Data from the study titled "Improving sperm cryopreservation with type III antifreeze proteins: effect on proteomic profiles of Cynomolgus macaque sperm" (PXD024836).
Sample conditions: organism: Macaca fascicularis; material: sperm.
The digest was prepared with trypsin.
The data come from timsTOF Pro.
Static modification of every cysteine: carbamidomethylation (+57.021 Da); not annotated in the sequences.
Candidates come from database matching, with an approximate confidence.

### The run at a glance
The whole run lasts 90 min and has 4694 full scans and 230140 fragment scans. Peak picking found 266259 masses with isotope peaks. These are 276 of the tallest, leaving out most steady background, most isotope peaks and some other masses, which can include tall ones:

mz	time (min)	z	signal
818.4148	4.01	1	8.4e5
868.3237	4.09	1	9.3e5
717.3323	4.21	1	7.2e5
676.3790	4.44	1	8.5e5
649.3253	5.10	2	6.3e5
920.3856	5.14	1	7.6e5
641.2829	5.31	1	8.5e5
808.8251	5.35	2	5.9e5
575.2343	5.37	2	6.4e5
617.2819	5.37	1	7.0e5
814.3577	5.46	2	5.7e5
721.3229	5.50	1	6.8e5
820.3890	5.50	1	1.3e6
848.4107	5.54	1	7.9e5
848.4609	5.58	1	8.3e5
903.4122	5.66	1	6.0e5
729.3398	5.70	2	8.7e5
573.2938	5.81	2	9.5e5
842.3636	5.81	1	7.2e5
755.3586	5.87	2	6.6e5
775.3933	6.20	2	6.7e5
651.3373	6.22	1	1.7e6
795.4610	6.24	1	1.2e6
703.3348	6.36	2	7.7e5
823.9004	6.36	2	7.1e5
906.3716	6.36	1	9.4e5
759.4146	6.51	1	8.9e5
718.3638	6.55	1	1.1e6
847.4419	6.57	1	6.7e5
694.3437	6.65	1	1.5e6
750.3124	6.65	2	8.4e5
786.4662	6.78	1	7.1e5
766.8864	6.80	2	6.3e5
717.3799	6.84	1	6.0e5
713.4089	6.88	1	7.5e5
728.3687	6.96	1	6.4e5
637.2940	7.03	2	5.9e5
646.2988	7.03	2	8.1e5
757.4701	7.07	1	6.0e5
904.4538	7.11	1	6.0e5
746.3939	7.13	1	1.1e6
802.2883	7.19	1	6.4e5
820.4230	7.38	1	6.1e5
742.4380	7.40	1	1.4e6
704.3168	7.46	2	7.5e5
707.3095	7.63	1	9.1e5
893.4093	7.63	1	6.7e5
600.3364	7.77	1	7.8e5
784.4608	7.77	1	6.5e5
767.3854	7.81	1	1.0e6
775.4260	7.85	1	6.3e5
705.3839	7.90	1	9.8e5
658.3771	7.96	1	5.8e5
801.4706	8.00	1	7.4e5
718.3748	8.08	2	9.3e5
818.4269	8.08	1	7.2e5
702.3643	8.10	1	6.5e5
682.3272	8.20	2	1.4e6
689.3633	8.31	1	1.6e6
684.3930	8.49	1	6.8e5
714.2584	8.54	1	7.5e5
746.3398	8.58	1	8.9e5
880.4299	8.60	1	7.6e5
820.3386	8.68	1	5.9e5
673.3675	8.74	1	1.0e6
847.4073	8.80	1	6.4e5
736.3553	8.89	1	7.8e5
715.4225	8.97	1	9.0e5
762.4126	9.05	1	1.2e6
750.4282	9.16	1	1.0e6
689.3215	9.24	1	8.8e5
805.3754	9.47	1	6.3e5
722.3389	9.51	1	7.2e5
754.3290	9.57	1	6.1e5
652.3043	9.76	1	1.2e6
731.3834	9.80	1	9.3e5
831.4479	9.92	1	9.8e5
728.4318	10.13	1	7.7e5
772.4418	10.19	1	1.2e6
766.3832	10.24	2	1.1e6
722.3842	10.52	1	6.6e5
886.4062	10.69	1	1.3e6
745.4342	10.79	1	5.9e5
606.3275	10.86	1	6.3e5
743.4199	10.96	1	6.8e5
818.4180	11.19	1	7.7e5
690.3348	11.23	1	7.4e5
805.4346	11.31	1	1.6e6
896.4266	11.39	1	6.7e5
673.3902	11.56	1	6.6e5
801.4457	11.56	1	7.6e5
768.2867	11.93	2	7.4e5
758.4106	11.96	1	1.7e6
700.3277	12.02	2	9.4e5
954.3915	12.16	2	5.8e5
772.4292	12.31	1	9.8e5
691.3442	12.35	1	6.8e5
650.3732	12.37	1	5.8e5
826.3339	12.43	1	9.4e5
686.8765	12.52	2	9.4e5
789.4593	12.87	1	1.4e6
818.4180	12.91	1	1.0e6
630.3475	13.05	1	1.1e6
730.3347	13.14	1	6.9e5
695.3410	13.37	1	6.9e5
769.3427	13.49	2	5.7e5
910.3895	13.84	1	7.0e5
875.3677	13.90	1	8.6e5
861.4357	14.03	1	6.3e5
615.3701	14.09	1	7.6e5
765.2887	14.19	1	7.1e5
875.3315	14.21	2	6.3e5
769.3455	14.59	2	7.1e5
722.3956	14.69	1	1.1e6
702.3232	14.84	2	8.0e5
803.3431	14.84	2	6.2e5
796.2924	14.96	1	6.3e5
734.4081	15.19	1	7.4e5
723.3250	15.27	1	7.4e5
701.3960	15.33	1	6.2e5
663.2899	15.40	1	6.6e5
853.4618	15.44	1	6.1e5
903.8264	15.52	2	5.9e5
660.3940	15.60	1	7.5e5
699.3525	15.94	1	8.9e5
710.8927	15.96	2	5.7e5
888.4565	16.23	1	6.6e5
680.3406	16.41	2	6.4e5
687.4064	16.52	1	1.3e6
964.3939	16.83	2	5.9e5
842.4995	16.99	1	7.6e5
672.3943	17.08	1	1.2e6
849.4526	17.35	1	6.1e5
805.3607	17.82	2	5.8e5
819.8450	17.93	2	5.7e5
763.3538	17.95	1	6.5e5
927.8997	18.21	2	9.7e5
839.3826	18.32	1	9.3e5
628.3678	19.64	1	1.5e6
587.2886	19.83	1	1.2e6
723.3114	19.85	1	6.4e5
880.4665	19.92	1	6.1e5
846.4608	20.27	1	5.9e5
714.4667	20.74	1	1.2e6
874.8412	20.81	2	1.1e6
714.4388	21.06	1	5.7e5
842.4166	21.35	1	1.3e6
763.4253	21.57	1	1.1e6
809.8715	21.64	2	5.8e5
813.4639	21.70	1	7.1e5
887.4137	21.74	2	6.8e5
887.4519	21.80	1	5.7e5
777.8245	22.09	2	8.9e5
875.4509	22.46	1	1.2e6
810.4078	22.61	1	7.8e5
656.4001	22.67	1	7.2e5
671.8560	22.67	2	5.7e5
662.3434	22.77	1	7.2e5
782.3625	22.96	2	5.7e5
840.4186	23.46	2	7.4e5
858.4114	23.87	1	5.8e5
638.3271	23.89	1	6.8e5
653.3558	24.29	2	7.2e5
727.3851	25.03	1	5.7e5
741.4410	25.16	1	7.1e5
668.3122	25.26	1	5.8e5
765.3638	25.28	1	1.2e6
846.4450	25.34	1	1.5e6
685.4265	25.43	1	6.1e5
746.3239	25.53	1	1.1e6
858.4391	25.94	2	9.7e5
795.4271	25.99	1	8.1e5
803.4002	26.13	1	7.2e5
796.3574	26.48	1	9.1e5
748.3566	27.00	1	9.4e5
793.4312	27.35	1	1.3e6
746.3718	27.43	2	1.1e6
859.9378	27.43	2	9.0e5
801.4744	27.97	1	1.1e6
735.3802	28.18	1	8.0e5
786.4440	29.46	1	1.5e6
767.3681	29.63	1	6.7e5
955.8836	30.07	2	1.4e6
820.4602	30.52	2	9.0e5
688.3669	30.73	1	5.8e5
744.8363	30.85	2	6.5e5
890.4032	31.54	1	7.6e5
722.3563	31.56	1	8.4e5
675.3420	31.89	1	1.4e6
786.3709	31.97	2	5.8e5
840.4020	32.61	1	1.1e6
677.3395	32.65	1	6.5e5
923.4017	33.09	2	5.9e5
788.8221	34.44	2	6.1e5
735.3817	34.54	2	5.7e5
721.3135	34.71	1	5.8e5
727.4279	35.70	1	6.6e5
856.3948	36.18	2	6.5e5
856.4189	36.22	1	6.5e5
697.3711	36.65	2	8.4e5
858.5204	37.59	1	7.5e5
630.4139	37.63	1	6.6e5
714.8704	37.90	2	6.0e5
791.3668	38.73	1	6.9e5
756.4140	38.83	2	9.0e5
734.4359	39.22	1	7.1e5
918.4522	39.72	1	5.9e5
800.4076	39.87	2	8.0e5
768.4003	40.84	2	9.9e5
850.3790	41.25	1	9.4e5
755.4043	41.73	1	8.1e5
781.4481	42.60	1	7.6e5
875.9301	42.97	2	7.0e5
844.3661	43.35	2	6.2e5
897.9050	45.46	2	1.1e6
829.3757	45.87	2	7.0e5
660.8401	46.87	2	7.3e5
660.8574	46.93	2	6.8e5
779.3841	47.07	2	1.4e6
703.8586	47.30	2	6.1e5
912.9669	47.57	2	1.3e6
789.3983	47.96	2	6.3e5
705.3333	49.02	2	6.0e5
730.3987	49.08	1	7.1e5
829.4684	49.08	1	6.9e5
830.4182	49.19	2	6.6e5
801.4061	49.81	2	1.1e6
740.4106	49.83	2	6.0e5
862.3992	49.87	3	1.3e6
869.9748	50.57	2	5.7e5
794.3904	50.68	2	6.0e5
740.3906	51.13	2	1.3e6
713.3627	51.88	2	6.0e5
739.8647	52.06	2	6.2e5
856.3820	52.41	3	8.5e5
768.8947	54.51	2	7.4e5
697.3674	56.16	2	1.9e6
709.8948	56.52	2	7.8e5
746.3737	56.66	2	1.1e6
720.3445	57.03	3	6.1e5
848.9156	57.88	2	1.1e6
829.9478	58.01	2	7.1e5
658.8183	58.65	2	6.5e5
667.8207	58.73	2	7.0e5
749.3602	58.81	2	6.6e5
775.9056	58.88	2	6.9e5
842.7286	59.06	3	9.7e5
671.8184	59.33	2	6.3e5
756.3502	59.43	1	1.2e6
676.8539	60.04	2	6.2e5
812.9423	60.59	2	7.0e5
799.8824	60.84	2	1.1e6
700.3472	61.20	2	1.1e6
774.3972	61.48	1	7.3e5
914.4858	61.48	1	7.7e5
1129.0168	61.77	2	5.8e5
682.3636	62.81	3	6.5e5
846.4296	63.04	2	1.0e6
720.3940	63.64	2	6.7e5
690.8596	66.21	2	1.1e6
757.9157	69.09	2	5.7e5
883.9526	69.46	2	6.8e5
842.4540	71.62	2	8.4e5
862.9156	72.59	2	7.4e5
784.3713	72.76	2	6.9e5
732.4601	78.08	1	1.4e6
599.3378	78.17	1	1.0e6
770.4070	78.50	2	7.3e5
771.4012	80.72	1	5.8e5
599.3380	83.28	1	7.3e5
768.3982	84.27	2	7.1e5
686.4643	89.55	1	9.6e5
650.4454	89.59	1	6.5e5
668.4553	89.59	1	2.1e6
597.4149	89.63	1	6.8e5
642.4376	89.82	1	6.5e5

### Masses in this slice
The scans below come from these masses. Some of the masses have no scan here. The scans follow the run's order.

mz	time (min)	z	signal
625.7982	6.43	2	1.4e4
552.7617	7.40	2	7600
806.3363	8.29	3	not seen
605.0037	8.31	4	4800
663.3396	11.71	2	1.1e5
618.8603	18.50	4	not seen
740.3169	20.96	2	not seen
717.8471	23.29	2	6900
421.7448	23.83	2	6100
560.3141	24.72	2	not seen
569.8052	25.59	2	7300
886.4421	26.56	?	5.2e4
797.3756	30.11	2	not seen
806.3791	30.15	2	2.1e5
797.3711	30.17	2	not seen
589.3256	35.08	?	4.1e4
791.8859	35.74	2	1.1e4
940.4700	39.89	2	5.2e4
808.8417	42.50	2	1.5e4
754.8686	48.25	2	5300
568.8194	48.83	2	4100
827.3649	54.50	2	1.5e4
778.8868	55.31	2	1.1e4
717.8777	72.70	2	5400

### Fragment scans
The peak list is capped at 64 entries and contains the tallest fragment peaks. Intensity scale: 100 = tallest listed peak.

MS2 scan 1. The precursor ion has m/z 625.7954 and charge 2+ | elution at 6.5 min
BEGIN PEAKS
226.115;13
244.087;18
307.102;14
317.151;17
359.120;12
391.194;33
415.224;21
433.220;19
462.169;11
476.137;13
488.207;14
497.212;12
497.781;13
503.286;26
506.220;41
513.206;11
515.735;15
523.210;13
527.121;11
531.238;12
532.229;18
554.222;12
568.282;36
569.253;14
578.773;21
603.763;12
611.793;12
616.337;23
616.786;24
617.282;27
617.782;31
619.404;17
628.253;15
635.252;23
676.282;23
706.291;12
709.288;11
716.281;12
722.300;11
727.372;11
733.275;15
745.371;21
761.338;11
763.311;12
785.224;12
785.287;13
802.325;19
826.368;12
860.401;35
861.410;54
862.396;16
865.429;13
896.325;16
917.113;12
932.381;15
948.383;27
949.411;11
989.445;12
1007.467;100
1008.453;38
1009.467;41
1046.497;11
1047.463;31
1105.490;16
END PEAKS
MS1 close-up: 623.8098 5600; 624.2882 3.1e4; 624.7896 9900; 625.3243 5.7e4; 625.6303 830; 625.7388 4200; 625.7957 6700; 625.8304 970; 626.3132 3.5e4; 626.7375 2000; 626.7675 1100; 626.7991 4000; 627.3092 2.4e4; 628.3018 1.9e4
Proposed peptide: DKFDENAQVGK
Assignment confidence: 99%
Fragment ions: b2-H2O = 226.115, b3 = 391.194, b4-H2O = 488.207, b4 = 506.220, y10(2+) = 568.282, y6 = 616.337, p-H2O(2+) = 616.786, p-NH3(2+) = 617.282, p-NH3(2+) M+1 = 617.782, b5 = 635.252, y7-H2O = 727.372, y7 = 745.371, b7-H2O = 802.325, y8 = 860.401, b8 = 948.383, y9-H2O = 989.445, y9 = 1007.467, b9 = 1047.463

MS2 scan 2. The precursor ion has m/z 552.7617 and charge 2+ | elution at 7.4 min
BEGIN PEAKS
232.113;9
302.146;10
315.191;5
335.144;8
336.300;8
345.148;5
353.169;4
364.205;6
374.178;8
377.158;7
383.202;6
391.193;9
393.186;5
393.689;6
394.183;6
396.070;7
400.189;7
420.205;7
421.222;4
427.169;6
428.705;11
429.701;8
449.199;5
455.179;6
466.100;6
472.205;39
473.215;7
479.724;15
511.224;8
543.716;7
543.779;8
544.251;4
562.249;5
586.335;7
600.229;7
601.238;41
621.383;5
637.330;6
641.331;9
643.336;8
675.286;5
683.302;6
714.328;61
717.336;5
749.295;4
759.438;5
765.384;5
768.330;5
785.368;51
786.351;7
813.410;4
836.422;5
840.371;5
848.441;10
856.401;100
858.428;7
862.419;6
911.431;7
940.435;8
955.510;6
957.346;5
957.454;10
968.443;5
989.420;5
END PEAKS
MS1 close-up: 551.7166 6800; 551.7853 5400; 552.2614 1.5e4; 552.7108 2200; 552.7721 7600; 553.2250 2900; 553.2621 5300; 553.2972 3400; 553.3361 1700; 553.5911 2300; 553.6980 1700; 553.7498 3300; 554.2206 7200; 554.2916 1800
Proposed peptide: FTAALEHCR
Assignment confidence: 99%
Fragment ions: b3-H2O = 302.146, y2 = 335.144, b4 = 391.193, y6(2+) = 393.186, y7(2+) = 428.705, y3-NH3 = 455.179, y3 = 472.205, p-NH3(2+) = 544.251, y5 = 714.328, y6 = 785.368, y7 = 856.401, y8 = 957.454

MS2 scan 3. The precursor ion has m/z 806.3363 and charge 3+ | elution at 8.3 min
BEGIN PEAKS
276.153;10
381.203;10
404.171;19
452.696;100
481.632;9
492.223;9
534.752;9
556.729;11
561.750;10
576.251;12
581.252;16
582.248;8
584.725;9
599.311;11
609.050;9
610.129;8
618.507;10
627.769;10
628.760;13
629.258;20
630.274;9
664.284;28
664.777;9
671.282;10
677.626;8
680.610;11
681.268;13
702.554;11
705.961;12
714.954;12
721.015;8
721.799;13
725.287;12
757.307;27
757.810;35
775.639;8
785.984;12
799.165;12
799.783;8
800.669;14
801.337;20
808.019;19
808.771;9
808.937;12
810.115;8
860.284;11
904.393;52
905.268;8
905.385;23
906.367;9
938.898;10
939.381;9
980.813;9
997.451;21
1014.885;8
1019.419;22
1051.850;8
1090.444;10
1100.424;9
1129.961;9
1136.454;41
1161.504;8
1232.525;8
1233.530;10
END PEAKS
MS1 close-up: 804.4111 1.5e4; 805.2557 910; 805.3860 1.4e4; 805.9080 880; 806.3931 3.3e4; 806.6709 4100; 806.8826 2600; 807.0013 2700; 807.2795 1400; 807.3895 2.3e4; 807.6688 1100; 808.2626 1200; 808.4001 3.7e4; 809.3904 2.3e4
Proposed peptide: YETTLEKCCAAADPHECYAK
Assignment confidence: 90%
Fragment ions: y6(2+) = 404.171, y7(2+) = 452.696, y10(2+) = 581.252, b9-NH3(2+) = 584.725, b10(2+) = 628.760, b10(2+) M+1 = 629.258, b11(2+) = 664.284, b13(2+) = 757.307, b13(2+) M+1 = 757.810, p-NH3(3+) = 800.669, y7 = 904.393, y15(2+) = 905.385, b16(2+) = 938.898, y8 = 1019.419, y9 = 1090.444, b18(2+) = 1100.424, y10 = 1161.504, y11 = 1232.525, y11 M+1 = 1233.530

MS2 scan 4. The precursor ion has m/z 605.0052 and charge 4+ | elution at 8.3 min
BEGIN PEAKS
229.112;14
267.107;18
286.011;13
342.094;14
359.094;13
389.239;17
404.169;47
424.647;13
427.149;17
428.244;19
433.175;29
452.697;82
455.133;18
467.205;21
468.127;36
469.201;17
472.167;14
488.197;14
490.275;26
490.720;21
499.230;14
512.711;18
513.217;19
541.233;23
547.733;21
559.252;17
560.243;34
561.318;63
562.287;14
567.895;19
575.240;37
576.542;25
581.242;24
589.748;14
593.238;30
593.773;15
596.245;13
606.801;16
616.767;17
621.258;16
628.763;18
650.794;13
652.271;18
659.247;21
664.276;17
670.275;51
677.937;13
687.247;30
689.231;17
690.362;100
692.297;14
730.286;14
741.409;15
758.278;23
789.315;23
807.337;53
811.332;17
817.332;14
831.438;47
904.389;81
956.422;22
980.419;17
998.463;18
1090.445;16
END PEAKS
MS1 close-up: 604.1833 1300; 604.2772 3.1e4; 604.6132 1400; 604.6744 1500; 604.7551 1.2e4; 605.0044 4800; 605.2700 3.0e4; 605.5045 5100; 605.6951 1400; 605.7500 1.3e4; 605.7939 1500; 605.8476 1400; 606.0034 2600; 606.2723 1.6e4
Same neutral mass as scan 3, in a different charge state and at about the same time. The peaks in common include scan 3's b10(2+), b11(2+), y6(2+), y7, y7(2+), y9 and y10(2+).
Proposed peptide: YETTLEKCCAAADPHECYAK
Assignment confidence: 90%
Fragment ions: y6(2+) = 404.169, y7(2+) = 452.697, b8(2+) = 513.217, y4 = 541.233, y10(2+) = 581.242, b9(2+) = 593.238, y11(2+) = 616.767, b10(2+) = 628.763, y5-H2O = 652.271, b11(2+) = 664.276, y5 = 670.275, int(PHECY) = 687.247, int(PHECYA) = 758.278, y6-H2O = 789.315, y6 = 807.337, y7 = 904.389, y9 = 1090.445

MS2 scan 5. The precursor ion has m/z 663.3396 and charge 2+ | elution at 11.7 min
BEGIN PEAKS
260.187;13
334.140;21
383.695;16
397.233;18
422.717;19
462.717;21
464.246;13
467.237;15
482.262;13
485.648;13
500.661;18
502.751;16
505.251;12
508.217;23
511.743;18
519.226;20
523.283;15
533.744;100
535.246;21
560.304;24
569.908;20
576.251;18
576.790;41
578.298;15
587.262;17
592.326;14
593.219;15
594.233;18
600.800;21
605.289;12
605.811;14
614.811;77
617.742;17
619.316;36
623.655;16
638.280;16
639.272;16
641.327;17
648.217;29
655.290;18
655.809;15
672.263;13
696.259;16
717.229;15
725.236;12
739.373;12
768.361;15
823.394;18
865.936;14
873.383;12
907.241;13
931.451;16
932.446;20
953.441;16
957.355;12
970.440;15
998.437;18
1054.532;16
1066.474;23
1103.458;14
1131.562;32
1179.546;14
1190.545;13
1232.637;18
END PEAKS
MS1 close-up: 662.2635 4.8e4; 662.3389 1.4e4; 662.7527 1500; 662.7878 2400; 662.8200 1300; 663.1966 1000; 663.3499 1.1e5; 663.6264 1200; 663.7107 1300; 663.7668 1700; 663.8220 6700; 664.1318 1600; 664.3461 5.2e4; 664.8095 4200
Proposed peptide: PPSISHFGENIK
Assignment confidence: 99%
Fragment ions: b7(2+) = 383.695, y7(2+) = 422.717, b5-H2O = 464.246, b5 = 482.262, b10(2+) = 533.744, y5 = 560.304, y11-H2O(2+) = 605.811, y11(2+) = 614.811, b6 = 619.316, b8 = 823.394, y8 = 931.451, b10 = 1066.474, y10 = 1131.562, b11 = 1179.546

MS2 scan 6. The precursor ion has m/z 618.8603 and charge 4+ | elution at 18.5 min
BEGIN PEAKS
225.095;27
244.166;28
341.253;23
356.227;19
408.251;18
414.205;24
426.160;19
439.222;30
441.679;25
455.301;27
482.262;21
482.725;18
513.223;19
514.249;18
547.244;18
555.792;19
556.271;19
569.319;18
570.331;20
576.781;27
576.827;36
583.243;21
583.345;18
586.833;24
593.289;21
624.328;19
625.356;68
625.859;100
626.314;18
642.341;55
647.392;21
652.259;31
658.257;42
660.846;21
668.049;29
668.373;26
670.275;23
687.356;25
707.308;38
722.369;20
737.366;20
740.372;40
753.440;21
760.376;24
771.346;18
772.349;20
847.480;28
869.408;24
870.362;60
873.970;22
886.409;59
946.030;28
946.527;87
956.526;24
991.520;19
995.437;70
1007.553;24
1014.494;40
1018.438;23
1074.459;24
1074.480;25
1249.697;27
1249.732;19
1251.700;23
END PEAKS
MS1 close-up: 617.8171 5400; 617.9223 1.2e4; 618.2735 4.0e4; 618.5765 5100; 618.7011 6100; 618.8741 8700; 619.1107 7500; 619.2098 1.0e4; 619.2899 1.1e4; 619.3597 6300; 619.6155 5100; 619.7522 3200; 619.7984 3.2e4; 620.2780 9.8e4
Proposed peptide: IQIVKPTVDTKPPVAHTHHILK
Assignment confidence: 60%
Not ruled out: anything else 40%
Fragment ions: y10(2+) = 576.827, y11(2+) = 625.356, y11(2+) M+1 = 625.859, y5 = 647.392, y17(2+) = 946.030, y8 = 956.526, y11 = 1249.732

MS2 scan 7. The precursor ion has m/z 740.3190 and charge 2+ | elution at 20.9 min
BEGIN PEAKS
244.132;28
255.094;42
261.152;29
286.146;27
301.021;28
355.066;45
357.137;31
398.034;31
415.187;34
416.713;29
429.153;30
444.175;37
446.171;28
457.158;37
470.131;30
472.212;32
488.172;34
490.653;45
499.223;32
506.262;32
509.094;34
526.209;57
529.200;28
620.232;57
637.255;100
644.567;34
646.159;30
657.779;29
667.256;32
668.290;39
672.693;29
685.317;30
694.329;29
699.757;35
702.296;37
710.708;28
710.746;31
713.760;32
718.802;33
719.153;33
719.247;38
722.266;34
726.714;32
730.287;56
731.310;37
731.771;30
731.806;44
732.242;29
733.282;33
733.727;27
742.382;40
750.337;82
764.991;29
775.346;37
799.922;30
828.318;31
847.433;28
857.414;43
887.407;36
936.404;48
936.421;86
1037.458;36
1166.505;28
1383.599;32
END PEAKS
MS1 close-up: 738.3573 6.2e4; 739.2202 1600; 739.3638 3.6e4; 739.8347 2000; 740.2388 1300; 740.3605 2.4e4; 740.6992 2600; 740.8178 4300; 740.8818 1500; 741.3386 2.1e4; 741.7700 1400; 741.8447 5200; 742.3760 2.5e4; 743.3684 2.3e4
Proposed peptide: PSEETWITCDNK
Assignment confidence: 99%
Fragment ions: y2-NH3 = 244.132, y2 = 261.152, b5-H2O = 526.209, y5-NH3 = 620.232, y5 = 637.255, b6 = 730.287, p-H2O(2+) = 731.310, p-NH3(2+) = 731.806, y6 = 750.337, y7 = 936.421, y8 = 1037.458, y9 = 1166.505

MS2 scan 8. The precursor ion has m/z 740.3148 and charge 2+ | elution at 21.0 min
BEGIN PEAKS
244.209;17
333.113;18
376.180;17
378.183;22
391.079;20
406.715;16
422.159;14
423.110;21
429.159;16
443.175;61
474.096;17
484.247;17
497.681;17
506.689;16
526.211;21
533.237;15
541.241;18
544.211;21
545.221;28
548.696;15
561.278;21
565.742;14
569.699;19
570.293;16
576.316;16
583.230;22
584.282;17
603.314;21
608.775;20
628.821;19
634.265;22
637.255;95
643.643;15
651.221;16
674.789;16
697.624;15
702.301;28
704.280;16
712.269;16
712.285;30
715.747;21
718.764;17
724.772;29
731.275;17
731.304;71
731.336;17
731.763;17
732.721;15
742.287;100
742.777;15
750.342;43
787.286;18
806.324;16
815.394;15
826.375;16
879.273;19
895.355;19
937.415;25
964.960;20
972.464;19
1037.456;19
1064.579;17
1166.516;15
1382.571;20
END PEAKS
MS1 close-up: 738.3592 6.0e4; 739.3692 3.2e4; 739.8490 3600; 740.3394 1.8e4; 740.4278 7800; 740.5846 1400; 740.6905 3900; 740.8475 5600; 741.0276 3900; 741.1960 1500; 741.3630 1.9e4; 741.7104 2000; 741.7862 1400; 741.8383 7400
The same precursor as scan 7 and at about the same time. Shared peaks include that scan's y5, y6, y8 and y9.
Proposed peptide: PSEETWITCDNK
Assignment confidence: 99%
Fragment ions: y3 = 376.180, b4 = 443.175, b5-H2O = 526.211, b5 = 544.211, y5 = 637.255, b6-H2O = 712.285, p-H2O(2+) = 731.304, y6 = 750.342, y8 = 1037.456, y9 = 1166.516, y11 = 1382.571

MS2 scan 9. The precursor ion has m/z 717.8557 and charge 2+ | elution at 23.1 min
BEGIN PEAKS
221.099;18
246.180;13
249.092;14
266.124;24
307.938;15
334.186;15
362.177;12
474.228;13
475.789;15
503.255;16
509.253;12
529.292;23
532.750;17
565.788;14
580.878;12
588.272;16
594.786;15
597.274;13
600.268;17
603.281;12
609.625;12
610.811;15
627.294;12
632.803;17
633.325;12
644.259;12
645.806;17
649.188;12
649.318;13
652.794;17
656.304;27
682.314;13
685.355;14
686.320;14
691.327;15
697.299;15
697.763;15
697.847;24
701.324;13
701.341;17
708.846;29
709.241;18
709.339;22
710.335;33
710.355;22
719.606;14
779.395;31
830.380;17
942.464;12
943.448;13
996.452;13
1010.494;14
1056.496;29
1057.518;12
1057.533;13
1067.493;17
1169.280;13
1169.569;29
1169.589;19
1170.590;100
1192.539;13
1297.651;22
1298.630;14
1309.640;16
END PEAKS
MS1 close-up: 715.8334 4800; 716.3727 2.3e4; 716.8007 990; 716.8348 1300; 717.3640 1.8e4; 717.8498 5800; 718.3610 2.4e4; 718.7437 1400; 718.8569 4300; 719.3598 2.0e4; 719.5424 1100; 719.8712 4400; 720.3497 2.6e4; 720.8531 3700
Proposed peptide: HQLNYFLSQER
Assignment confidence: 99%
Fragment ions: b2-NH3 = 249.092, b2 = 266.124, b3-NH3 = 362.177, y10(2+) = 649.318, b5 = 656.304, p-H2O(2+) = 708.846, p-NH3(2+) = 709.339, y6 = 779.395, y7 = 942.464, y8 = 1056.496, y9 = 1169.589, y10 = 1297.651

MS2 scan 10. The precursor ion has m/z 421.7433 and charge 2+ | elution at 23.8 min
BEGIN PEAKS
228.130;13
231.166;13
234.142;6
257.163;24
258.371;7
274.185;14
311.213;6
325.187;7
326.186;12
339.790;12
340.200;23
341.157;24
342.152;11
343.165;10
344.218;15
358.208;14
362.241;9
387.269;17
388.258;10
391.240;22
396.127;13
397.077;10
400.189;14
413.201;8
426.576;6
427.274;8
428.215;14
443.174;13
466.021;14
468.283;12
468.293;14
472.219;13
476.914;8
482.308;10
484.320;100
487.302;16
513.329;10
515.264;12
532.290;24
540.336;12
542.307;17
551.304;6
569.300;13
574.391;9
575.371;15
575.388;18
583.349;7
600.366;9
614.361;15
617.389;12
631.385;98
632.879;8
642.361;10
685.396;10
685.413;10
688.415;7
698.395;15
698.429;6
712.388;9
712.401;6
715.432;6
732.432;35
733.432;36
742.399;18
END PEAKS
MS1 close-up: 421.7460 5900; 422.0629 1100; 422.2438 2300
Proposed peptide: unknown

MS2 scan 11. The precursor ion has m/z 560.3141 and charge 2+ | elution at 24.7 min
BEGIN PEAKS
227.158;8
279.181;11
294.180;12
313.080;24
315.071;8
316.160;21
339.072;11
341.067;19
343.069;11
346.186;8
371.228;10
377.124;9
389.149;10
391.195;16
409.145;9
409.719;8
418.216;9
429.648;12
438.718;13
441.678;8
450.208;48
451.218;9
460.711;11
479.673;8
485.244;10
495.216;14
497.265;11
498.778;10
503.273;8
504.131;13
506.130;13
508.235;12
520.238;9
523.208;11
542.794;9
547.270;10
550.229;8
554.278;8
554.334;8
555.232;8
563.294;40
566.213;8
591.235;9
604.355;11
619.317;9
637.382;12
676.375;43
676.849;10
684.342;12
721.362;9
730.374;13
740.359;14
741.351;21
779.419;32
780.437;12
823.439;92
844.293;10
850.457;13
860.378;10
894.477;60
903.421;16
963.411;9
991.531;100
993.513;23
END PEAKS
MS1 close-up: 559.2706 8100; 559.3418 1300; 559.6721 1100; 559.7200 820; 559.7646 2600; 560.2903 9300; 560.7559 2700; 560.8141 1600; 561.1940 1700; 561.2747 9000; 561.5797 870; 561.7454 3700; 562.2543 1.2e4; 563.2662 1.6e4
Proposed peptide: KPAFILGSMR
Assignment confidence: 99%
Fragment ions: b3-H2O = 279.181, int(ILGS) = 371.228, y4 = 450.208, y5 = 563.294, y6 = 676.375, y7 = 823.439, y8 = 894.477, y9 = 991.531

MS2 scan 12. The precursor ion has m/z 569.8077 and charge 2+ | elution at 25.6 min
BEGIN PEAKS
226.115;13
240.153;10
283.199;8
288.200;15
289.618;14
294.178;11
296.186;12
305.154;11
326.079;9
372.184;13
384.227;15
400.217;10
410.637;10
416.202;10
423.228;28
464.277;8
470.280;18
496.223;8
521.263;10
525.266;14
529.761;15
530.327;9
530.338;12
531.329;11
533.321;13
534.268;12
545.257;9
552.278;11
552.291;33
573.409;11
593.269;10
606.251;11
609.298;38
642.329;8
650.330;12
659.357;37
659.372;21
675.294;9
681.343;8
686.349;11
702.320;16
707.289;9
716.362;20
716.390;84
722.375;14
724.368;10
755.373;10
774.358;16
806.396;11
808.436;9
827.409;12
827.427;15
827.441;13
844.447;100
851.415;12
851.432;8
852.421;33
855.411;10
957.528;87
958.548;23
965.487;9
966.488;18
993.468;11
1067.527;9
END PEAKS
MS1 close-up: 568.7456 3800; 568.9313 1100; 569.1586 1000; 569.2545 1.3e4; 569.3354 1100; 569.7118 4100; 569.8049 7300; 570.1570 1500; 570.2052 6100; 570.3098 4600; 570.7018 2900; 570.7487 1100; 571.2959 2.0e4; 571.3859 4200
Proposed peptide: unidentified

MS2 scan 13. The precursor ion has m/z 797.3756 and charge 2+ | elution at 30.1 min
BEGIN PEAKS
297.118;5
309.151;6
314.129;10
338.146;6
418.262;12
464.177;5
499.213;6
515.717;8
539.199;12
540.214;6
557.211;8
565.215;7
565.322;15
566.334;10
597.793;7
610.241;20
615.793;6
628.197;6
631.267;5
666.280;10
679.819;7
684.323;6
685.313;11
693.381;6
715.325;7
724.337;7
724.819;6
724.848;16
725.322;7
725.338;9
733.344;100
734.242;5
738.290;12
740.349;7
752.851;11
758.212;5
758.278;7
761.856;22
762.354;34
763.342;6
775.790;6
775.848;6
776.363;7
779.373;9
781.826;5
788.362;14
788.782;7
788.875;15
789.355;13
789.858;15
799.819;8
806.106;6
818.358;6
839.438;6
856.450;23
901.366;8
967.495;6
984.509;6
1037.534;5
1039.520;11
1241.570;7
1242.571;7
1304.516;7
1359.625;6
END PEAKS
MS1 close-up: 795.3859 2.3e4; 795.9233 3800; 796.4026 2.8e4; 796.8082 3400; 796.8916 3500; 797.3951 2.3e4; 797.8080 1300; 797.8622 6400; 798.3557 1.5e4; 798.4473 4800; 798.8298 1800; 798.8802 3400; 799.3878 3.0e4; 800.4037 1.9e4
Proposed peptide: AGPES(-18.01)DAQYQFTGIK
Assignment confidence: 20%
Not ruled out: AGPESD(-18.01)AQYQFTGIK 20%; AGPE(-18.01)SDAQYQFTGIK 15%; anything else 45%
Fragment ions for the first candidate: y4 = 418.262, b6 = 539.199, b7 = 610.241, y6 = 693.381, y13-H2O(2+) = 724.337, y13(2+) = 733.344, y14-H2O(2+) = 752.851, y14(2+) = 761.856, y14(2+) M+1 = 762.354, p-H2O(2+) = 788.362, y7 = 856.450, b9 = 901.366, y8 = 984.509, y9-H2O = 1037.534

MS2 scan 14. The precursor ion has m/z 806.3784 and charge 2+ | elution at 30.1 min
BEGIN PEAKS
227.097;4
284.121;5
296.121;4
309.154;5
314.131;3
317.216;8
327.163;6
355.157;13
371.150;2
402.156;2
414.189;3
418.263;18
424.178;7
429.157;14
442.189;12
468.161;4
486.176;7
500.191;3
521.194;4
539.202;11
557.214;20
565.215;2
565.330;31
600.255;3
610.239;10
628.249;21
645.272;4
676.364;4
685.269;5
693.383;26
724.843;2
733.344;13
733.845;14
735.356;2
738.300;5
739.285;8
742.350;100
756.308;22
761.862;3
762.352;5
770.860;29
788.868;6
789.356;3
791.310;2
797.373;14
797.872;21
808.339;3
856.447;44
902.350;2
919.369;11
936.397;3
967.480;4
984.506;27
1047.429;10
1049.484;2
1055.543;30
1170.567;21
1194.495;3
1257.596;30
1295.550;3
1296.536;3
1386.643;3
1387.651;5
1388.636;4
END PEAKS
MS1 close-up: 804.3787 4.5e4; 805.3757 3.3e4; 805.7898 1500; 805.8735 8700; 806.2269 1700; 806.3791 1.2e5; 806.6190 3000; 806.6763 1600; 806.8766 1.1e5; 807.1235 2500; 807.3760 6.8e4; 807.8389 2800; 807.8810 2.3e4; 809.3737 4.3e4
Proposed peptide: AGPESDAQYQFTGIK
Assignment confidence: 99%
Fragment ions: int(GPE) = 284.121, int(PES-H2O) = 296.121, int(PES) = 314.131, y3 = 317.216, a4 = 327.163, b4 = 355.157, int(GPES) = 371.150, int(SDAQ) = 402.156, y4 = 418.263, b5-H2O = 424.178, int(PESD) = 429.157, b5 = 442.189, int(PESDA) = 500.191, b6-H2O = 539.202, b6 = 557.214, y5 = 565.330, a7 = 600.255, b7-H2O = 610.239, b7 = 628.249, y6-NH3 = 676.364, y6 = 693.383, y13-H2O(2+) = 733.344, y13-H2O(2+) M+1 = 733.845, b8-H2O = 738.300, b8-NH3 = 739.285, y13(2+) = 742.350, b8 = 756.308, y14-H2O(2+) = 761.862, y14-NH3(2+) = 762.352, y14(2+) = 770.860, p-H2O(2+) = 797.373, p-NH3(2+) = 797.872, y7 = 856.447, b9-NH3 = 902.350, b9 = 919.369, y8-NH3 = 967.480, y8 = 984.506, b10 = 1047.429, y9 = 1055.543, y10 = 1170.567, b11 = 1194.495, y11 = 1257.596, b12 = 1295.550, y12 = 1386.643

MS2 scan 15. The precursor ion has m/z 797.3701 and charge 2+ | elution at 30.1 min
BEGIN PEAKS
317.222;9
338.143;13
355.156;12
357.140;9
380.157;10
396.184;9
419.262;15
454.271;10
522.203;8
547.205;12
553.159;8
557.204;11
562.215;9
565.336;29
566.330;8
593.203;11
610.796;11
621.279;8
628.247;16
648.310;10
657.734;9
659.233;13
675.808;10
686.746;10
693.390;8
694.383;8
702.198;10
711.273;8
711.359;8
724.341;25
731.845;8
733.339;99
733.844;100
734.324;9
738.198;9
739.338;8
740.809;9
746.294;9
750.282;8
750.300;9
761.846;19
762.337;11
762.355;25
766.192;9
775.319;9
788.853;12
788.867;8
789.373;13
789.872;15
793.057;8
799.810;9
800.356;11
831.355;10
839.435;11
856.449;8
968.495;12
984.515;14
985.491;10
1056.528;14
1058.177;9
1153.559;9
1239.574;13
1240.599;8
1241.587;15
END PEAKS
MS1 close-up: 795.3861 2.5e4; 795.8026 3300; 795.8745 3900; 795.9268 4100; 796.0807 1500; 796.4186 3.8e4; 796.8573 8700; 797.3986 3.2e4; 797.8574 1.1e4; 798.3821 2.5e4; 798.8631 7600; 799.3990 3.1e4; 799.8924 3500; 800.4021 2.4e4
Proposed peptide: AGPES(-18.01)DAQYQFTGIK
Assignment confidence: 40%
Not ruled out: AGPESD(-18.01)AQYQFTGIK 35%; AGPE(-18.01)SDAQYQFTGIK 15%
Fragment ions for the first candidate: y3 = 317.222, b4 = 355.156, y5 = 565.336, y12-H2O(2+) = 675.808, y6 = 693.390, y13-H2O(2+) = 724.341, y13(2+) = 733.339, y13(2+) M+1 = 733.844, p-NH3(2+) = 788.867, p-NH3(2+) M+1 = 789.373, p-NH3(2+) M+2 = 789.872, y7-NH3 = 839.435, y7 = 856.449, y8 = 984.515, y10-NH3 = 1153.559

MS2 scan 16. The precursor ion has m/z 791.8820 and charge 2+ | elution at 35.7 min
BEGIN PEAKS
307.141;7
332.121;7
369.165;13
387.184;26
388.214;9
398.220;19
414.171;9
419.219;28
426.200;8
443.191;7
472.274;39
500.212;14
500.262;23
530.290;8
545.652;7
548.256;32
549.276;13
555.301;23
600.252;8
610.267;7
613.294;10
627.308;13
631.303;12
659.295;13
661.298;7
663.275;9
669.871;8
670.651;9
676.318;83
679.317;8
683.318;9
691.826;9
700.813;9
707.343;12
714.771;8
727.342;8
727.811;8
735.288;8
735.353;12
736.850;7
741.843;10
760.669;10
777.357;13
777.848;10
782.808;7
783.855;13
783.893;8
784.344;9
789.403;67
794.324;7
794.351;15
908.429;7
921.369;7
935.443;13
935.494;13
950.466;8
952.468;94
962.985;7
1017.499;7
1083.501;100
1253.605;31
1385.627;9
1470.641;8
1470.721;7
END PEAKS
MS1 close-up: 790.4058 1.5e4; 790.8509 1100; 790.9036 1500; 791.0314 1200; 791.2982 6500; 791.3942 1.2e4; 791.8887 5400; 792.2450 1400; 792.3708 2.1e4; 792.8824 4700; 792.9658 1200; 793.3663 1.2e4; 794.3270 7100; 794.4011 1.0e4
Proposed peptide: ISEGLMYLQENSAK
Assignment confidence: 99%
Fragment ions: b4 = 387.184, y4 = 419.219, a5 = 472.274, b5 = 500.262, y5 = 548.256, b6-H2O = 613.294, y11(2+) = 627.308, b6 = 631.303, y6-NH3 = 659.295, y6 = 676.318, y12-NH3(2+) = 683.318, y12(2+) = 691.826, y7 = 789.403, y8-NH3 = 935.443, y8 = 952.468, b9-H2O = 1017.499, y9 = 1083.501, y11 = 1253.605

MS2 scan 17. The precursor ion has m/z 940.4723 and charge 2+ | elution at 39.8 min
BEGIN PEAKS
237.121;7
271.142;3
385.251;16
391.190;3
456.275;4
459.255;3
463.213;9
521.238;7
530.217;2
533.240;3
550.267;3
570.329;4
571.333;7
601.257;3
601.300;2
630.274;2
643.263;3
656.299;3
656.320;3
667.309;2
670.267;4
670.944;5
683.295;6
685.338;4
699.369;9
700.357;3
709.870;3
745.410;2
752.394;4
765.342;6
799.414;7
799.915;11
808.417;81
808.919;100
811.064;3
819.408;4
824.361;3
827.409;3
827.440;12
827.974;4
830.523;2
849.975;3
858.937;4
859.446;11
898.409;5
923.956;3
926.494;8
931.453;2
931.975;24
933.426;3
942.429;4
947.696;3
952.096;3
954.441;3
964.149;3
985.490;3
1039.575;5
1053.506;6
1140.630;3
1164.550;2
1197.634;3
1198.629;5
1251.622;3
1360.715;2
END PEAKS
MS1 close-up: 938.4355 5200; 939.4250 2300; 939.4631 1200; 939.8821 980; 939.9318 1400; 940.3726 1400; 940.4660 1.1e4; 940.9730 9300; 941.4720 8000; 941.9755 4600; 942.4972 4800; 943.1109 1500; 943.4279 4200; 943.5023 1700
Proposed peptide: YTPTGYGTLVQEGGAPIR
Assignment confidence: 99%
Fragment ions: a2 = 237.121, y3 = 385.251, b4 = 463.213, y6 = 570.329, b6 = 683.295, y7 = 699.369, y14-H2O(2+) = 700.357, y16-H2O(2+) = 799.414, y16-H2O(2+) M+1 = 799.915, y16(2+) = 808.417, y16(2+) M+1 = 808.919, y17(2+) = 858.937, y9 = 926.494, p-H2O(2+) = 931.453, b9 = 954.441, y10 = 1039.575, b10 = 1053.506, y11 = 1140.630, b11-NH3 = 1164.550, y12 = 1197.634, y13 = 1360.715

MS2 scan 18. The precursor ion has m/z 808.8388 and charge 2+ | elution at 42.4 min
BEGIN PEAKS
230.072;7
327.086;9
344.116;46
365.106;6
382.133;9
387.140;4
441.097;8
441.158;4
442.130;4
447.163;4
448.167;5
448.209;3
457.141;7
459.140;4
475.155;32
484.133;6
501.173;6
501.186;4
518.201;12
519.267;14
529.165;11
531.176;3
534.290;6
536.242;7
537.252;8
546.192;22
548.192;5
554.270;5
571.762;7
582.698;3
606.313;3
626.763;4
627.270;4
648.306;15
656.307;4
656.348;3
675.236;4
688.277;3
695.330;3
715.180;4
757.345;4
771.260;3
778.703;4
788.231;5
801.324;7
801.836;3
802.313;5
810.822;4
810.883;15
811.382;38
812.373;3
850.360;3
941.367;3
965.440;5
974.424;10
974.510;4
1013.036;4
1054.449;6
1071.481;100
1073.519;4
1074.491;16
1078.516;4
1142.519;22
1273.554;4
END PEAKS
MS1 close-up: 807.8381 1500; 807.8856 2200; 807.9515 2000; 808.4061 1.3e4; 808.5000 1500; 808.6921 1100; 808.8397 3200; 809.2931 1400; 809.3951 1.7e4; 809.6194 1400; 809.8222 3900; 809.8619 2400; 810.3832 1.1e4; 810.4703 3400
Proposed peptide: DNNMAPYYEALCR
Assignment confidence: 99%
Fragment ions: b2 = 230.072, b3-NH3 = 327.086, b3 = 344.116, a4 = 447.163, b4-H2O = 457.141, b4 = 475.155, a5 = 518.201, y4 = 519.267, b5-NH3 = 529.165, y8(2+) = 536.242, b5 = 546.192, y9(2+) = 571.762, y5 = 648.306, y7 = 974.424, y8-NH3 = 1054.449, y8 = 1071.481, y9 = 1142.519, y10 = 1273.554

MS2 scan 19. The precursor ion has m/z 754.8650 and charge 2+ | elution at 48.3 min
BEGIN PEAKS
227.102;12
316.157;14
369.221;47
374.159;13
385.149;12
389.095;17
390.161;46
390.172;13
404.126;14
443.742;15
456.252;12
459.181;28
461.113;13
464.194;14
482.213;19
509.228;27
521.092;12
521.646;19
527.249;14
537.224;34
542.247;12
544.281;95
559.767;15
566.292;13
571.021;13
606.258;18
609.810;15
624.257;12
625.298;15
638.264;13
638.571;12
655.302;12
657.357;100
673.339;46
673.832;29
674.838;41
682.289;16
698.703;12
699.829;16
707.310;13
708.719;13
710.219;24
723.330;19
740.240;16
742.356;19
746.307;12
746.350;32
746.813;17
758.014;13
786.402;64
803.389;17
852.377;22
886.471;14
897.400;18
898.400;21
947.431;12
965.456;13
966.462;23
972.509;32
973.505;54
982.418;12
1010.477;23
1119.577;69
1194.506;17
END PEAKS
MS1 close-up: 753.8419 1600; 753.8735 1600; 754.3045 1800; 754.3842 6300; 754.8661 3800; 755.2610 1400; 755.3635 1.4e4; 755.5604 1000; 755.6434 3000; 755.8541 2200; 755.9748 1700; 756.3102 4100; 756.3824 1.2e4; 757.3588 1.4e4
Proposed peptide: YPEFSVELPNTGR
Assignment confidence: 99%
Fragment ions: int(PE) = 227.102, y3-NH3 = 316.157, b3 = 390.161, y5-NH3 = 527.249, b4 = 537.224, y5 = 544.281, b5-H2O = 606.258, b5 = 624.257, y6 = 657.357, y12(2+) = 673.339, b6 = 723.330, p-NH3(2+) = 746.350, y7 = 786.402, b7 = 852.377, b8-H2O = 947.431, b8 = 965.456, y9 = 972.509, y10 = 1119.577

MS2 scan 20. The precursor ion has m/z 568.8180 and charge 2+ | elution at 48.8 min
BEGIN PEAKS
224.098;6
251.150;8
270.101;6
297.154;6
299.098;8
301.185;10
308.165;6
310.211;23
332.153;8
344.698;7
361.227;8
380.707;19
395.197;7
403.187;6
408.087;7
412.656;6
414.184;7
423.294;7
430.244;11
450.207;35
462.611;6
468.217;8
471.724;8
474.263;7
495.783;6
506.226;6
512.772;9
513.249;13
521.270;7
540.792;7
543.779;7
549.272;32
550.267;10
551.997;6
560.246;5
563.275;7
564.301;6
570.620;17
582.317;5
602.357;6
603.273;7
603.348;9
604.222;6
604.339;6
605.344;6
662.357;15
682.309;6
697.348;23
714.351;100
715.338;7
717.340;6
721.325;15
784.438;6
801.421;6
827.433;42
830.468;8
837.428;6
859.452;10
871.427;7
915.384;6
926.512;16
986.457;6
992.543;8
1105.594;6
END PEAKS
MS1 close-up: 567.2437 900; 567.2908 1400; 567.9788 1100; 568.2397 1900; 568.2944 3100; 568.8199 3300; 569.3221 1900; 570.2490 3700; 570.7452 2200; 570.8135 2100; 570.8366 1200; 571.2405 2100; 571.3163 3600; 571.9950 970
Proposed peptide: LPVIPGSHAVF
Assignment confidence: 40%
Not ruled out: anything else 60%
Fragment ions: b3 = 310.211, b4 = 423.294, int(PGSHA) = 450.207, int(PGSHAV) = 549.272, y7 = 714.351, y8 = 827.433, y9 = 926.512

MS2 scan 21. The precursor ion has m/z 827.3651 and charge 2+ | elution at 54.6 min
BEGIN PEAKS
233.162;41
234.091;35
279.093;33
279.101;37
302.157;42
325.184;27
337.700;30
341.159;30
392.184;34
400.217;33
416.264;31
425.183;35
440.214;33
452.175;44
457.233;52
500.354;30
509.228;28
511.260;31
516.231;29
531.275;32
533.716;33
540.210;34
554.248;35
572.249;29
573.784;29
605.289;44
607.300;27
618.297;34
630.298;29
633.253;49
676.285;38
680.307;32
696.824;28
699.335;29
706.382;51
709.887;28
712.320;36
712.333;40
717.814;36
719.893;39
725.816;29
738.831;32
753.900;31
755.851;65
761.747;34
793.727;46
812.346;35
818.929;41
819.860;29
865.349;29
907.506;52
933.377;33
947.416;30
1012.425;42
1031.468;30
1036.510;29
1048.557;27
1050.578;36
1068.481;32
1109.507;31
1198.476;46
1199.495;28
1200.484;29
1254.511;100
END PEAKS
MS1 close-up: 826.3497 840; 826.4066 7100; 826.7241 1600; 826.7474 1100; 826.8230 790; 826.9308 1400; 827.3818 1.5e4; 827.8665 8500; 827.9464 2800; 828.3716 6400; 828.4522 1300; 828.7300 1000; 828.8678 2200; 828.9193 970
Proposed peptide: DYLM(+15.99)STHFWGPVAN
Assignment confidence: 55%
Not ruled out: anything else 45%
Fragment ions: b2 = 279.101, b3 = 392.184, y4 = 400.217, y5-NH3 = 440.214, y5 = 457.233, b11(2+) = 676.285, b12(2+) = 725.816, b8-CH4SO = 947.416, b10 = 1254.511

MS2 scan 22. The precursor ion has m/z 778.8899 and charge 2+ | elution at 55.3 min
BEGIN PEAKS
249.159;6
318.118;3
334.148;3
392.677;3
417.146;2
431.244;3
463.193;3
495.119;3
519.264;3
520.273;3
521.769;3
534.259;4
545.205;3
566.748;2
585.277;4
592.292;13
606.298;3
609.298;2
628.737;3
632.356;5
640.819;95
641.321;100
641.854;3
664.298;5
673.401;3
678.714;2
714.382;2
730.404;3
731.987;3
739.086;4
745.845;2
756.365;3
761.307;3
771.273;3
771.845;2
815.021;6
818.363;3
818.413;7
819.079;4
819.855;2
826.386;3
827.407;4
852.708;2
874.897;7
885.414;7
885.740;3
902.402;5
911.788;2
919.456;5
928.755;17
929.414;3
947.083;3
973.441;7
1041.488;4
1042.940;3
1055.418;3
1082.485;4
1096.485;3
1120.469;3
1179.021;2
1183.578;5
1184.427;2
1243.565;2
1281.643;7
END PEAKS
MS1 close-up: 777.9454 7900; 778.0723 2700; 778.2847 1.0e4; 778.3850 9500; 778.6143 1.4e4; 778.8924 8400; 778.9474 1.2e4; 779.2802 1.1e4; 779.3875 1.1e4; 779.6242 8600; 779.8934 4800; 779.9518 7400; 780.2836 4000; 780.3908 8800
Proposed peptide: YIPPLATHTICDR
Assignment confidence: 75%
Not ruled out: anything else 25%
Fragment ions: a2 = 249.159, y10(2+) = 592.292, y11(2+) = 640.819, y11(2+) M+1 = 641.321, y5 = 664.298, y7 = 902.402, y8 = 973.441, y10 = 1183.578

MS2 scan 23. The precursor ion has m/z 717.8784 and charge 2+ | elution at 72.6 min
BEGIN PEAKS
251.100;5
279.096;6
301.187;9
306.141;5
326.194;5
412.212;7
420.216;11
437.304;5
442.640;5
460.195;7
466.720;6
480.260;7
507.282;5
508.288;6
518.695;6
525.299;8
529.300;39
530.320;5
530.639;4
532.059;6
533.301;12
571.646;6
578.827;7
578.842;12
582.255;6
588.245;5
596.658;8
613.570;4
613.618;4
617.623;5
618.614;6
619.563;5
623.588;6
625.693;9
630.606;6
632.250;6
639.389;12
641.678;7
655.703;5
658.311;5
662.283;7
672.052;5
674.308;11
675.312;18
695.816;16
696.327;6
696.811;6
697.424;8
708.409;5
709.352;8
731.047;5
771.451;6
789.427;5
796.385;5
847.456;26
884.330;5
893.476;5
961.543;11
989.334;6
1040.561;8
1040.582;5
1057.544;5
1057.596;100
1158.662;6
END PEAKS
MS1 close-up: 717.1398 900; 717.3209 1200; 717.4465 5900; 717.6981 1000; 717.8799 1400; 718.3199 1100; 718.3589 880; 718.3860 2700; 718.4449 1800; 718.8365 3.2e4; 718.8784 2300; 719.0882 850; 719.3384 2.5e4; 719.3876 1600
Proposed peptide: DYVPLNSILSWK
Assignment confidence: 90%
Fragment ions: a2 = 251.100, b2 = 279.096, int(PLNS) = 412.212, y3 = 420.216, int(PLNSI) = 525.299, y9(2+) = 529.300, y4 = 533.301, y10(2+) = 578.842, p-NH3(2+) = 709.352, y7 = 847.456, y9-NH3 = 1040.582, y9 = 1057.596

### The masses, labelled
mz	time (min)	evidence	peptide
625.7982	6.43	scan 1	DKFDENAQVGK
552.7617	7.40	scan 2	FTAALEHCR
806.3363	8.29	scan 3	YETTLEKCCAAADPHECYAK
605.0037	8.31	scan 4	YETTLEKCCAAADPHECYAK
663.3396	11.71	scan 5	PPSISHFGENIK
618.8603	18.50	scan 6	IQIVKPTVDTKPPVAHTHHILK (uncertain)
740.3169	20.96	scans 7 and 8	PSEETWITCDNK
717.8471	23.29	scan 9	HQLNYFLSQER
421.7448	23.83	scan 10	unknown
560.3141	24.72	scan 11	KPAFILGSMR
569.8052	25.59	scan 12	unknown
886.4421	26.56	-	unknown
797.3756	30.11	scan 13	AGPES(-18.01)DAQYQFTGIK (only a guess)
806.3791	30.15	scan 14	AGPESDAQYQFTGIK
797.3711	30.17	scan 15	AGPES(-18.01)DAQYQFTGIK (site uncertain)
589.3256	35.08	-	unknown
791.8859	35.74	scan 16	ISEGLMYLQENSAK
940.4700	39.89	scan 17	YTPTGYGTLVQEGGAPIR
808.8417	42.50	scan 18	DNNMAPYYEALCR
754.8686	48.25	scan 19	YPEFSVELPNTGR
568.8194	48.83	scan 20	LPVIPGSHAVF (only a guess)
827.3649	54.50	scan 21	DYLM(+15.99)STHFWGPVAN (uncertain)
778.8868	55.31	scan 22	YIPPLATHTICDR (uncertain)
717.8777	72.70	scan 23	DYVPLNSILSWK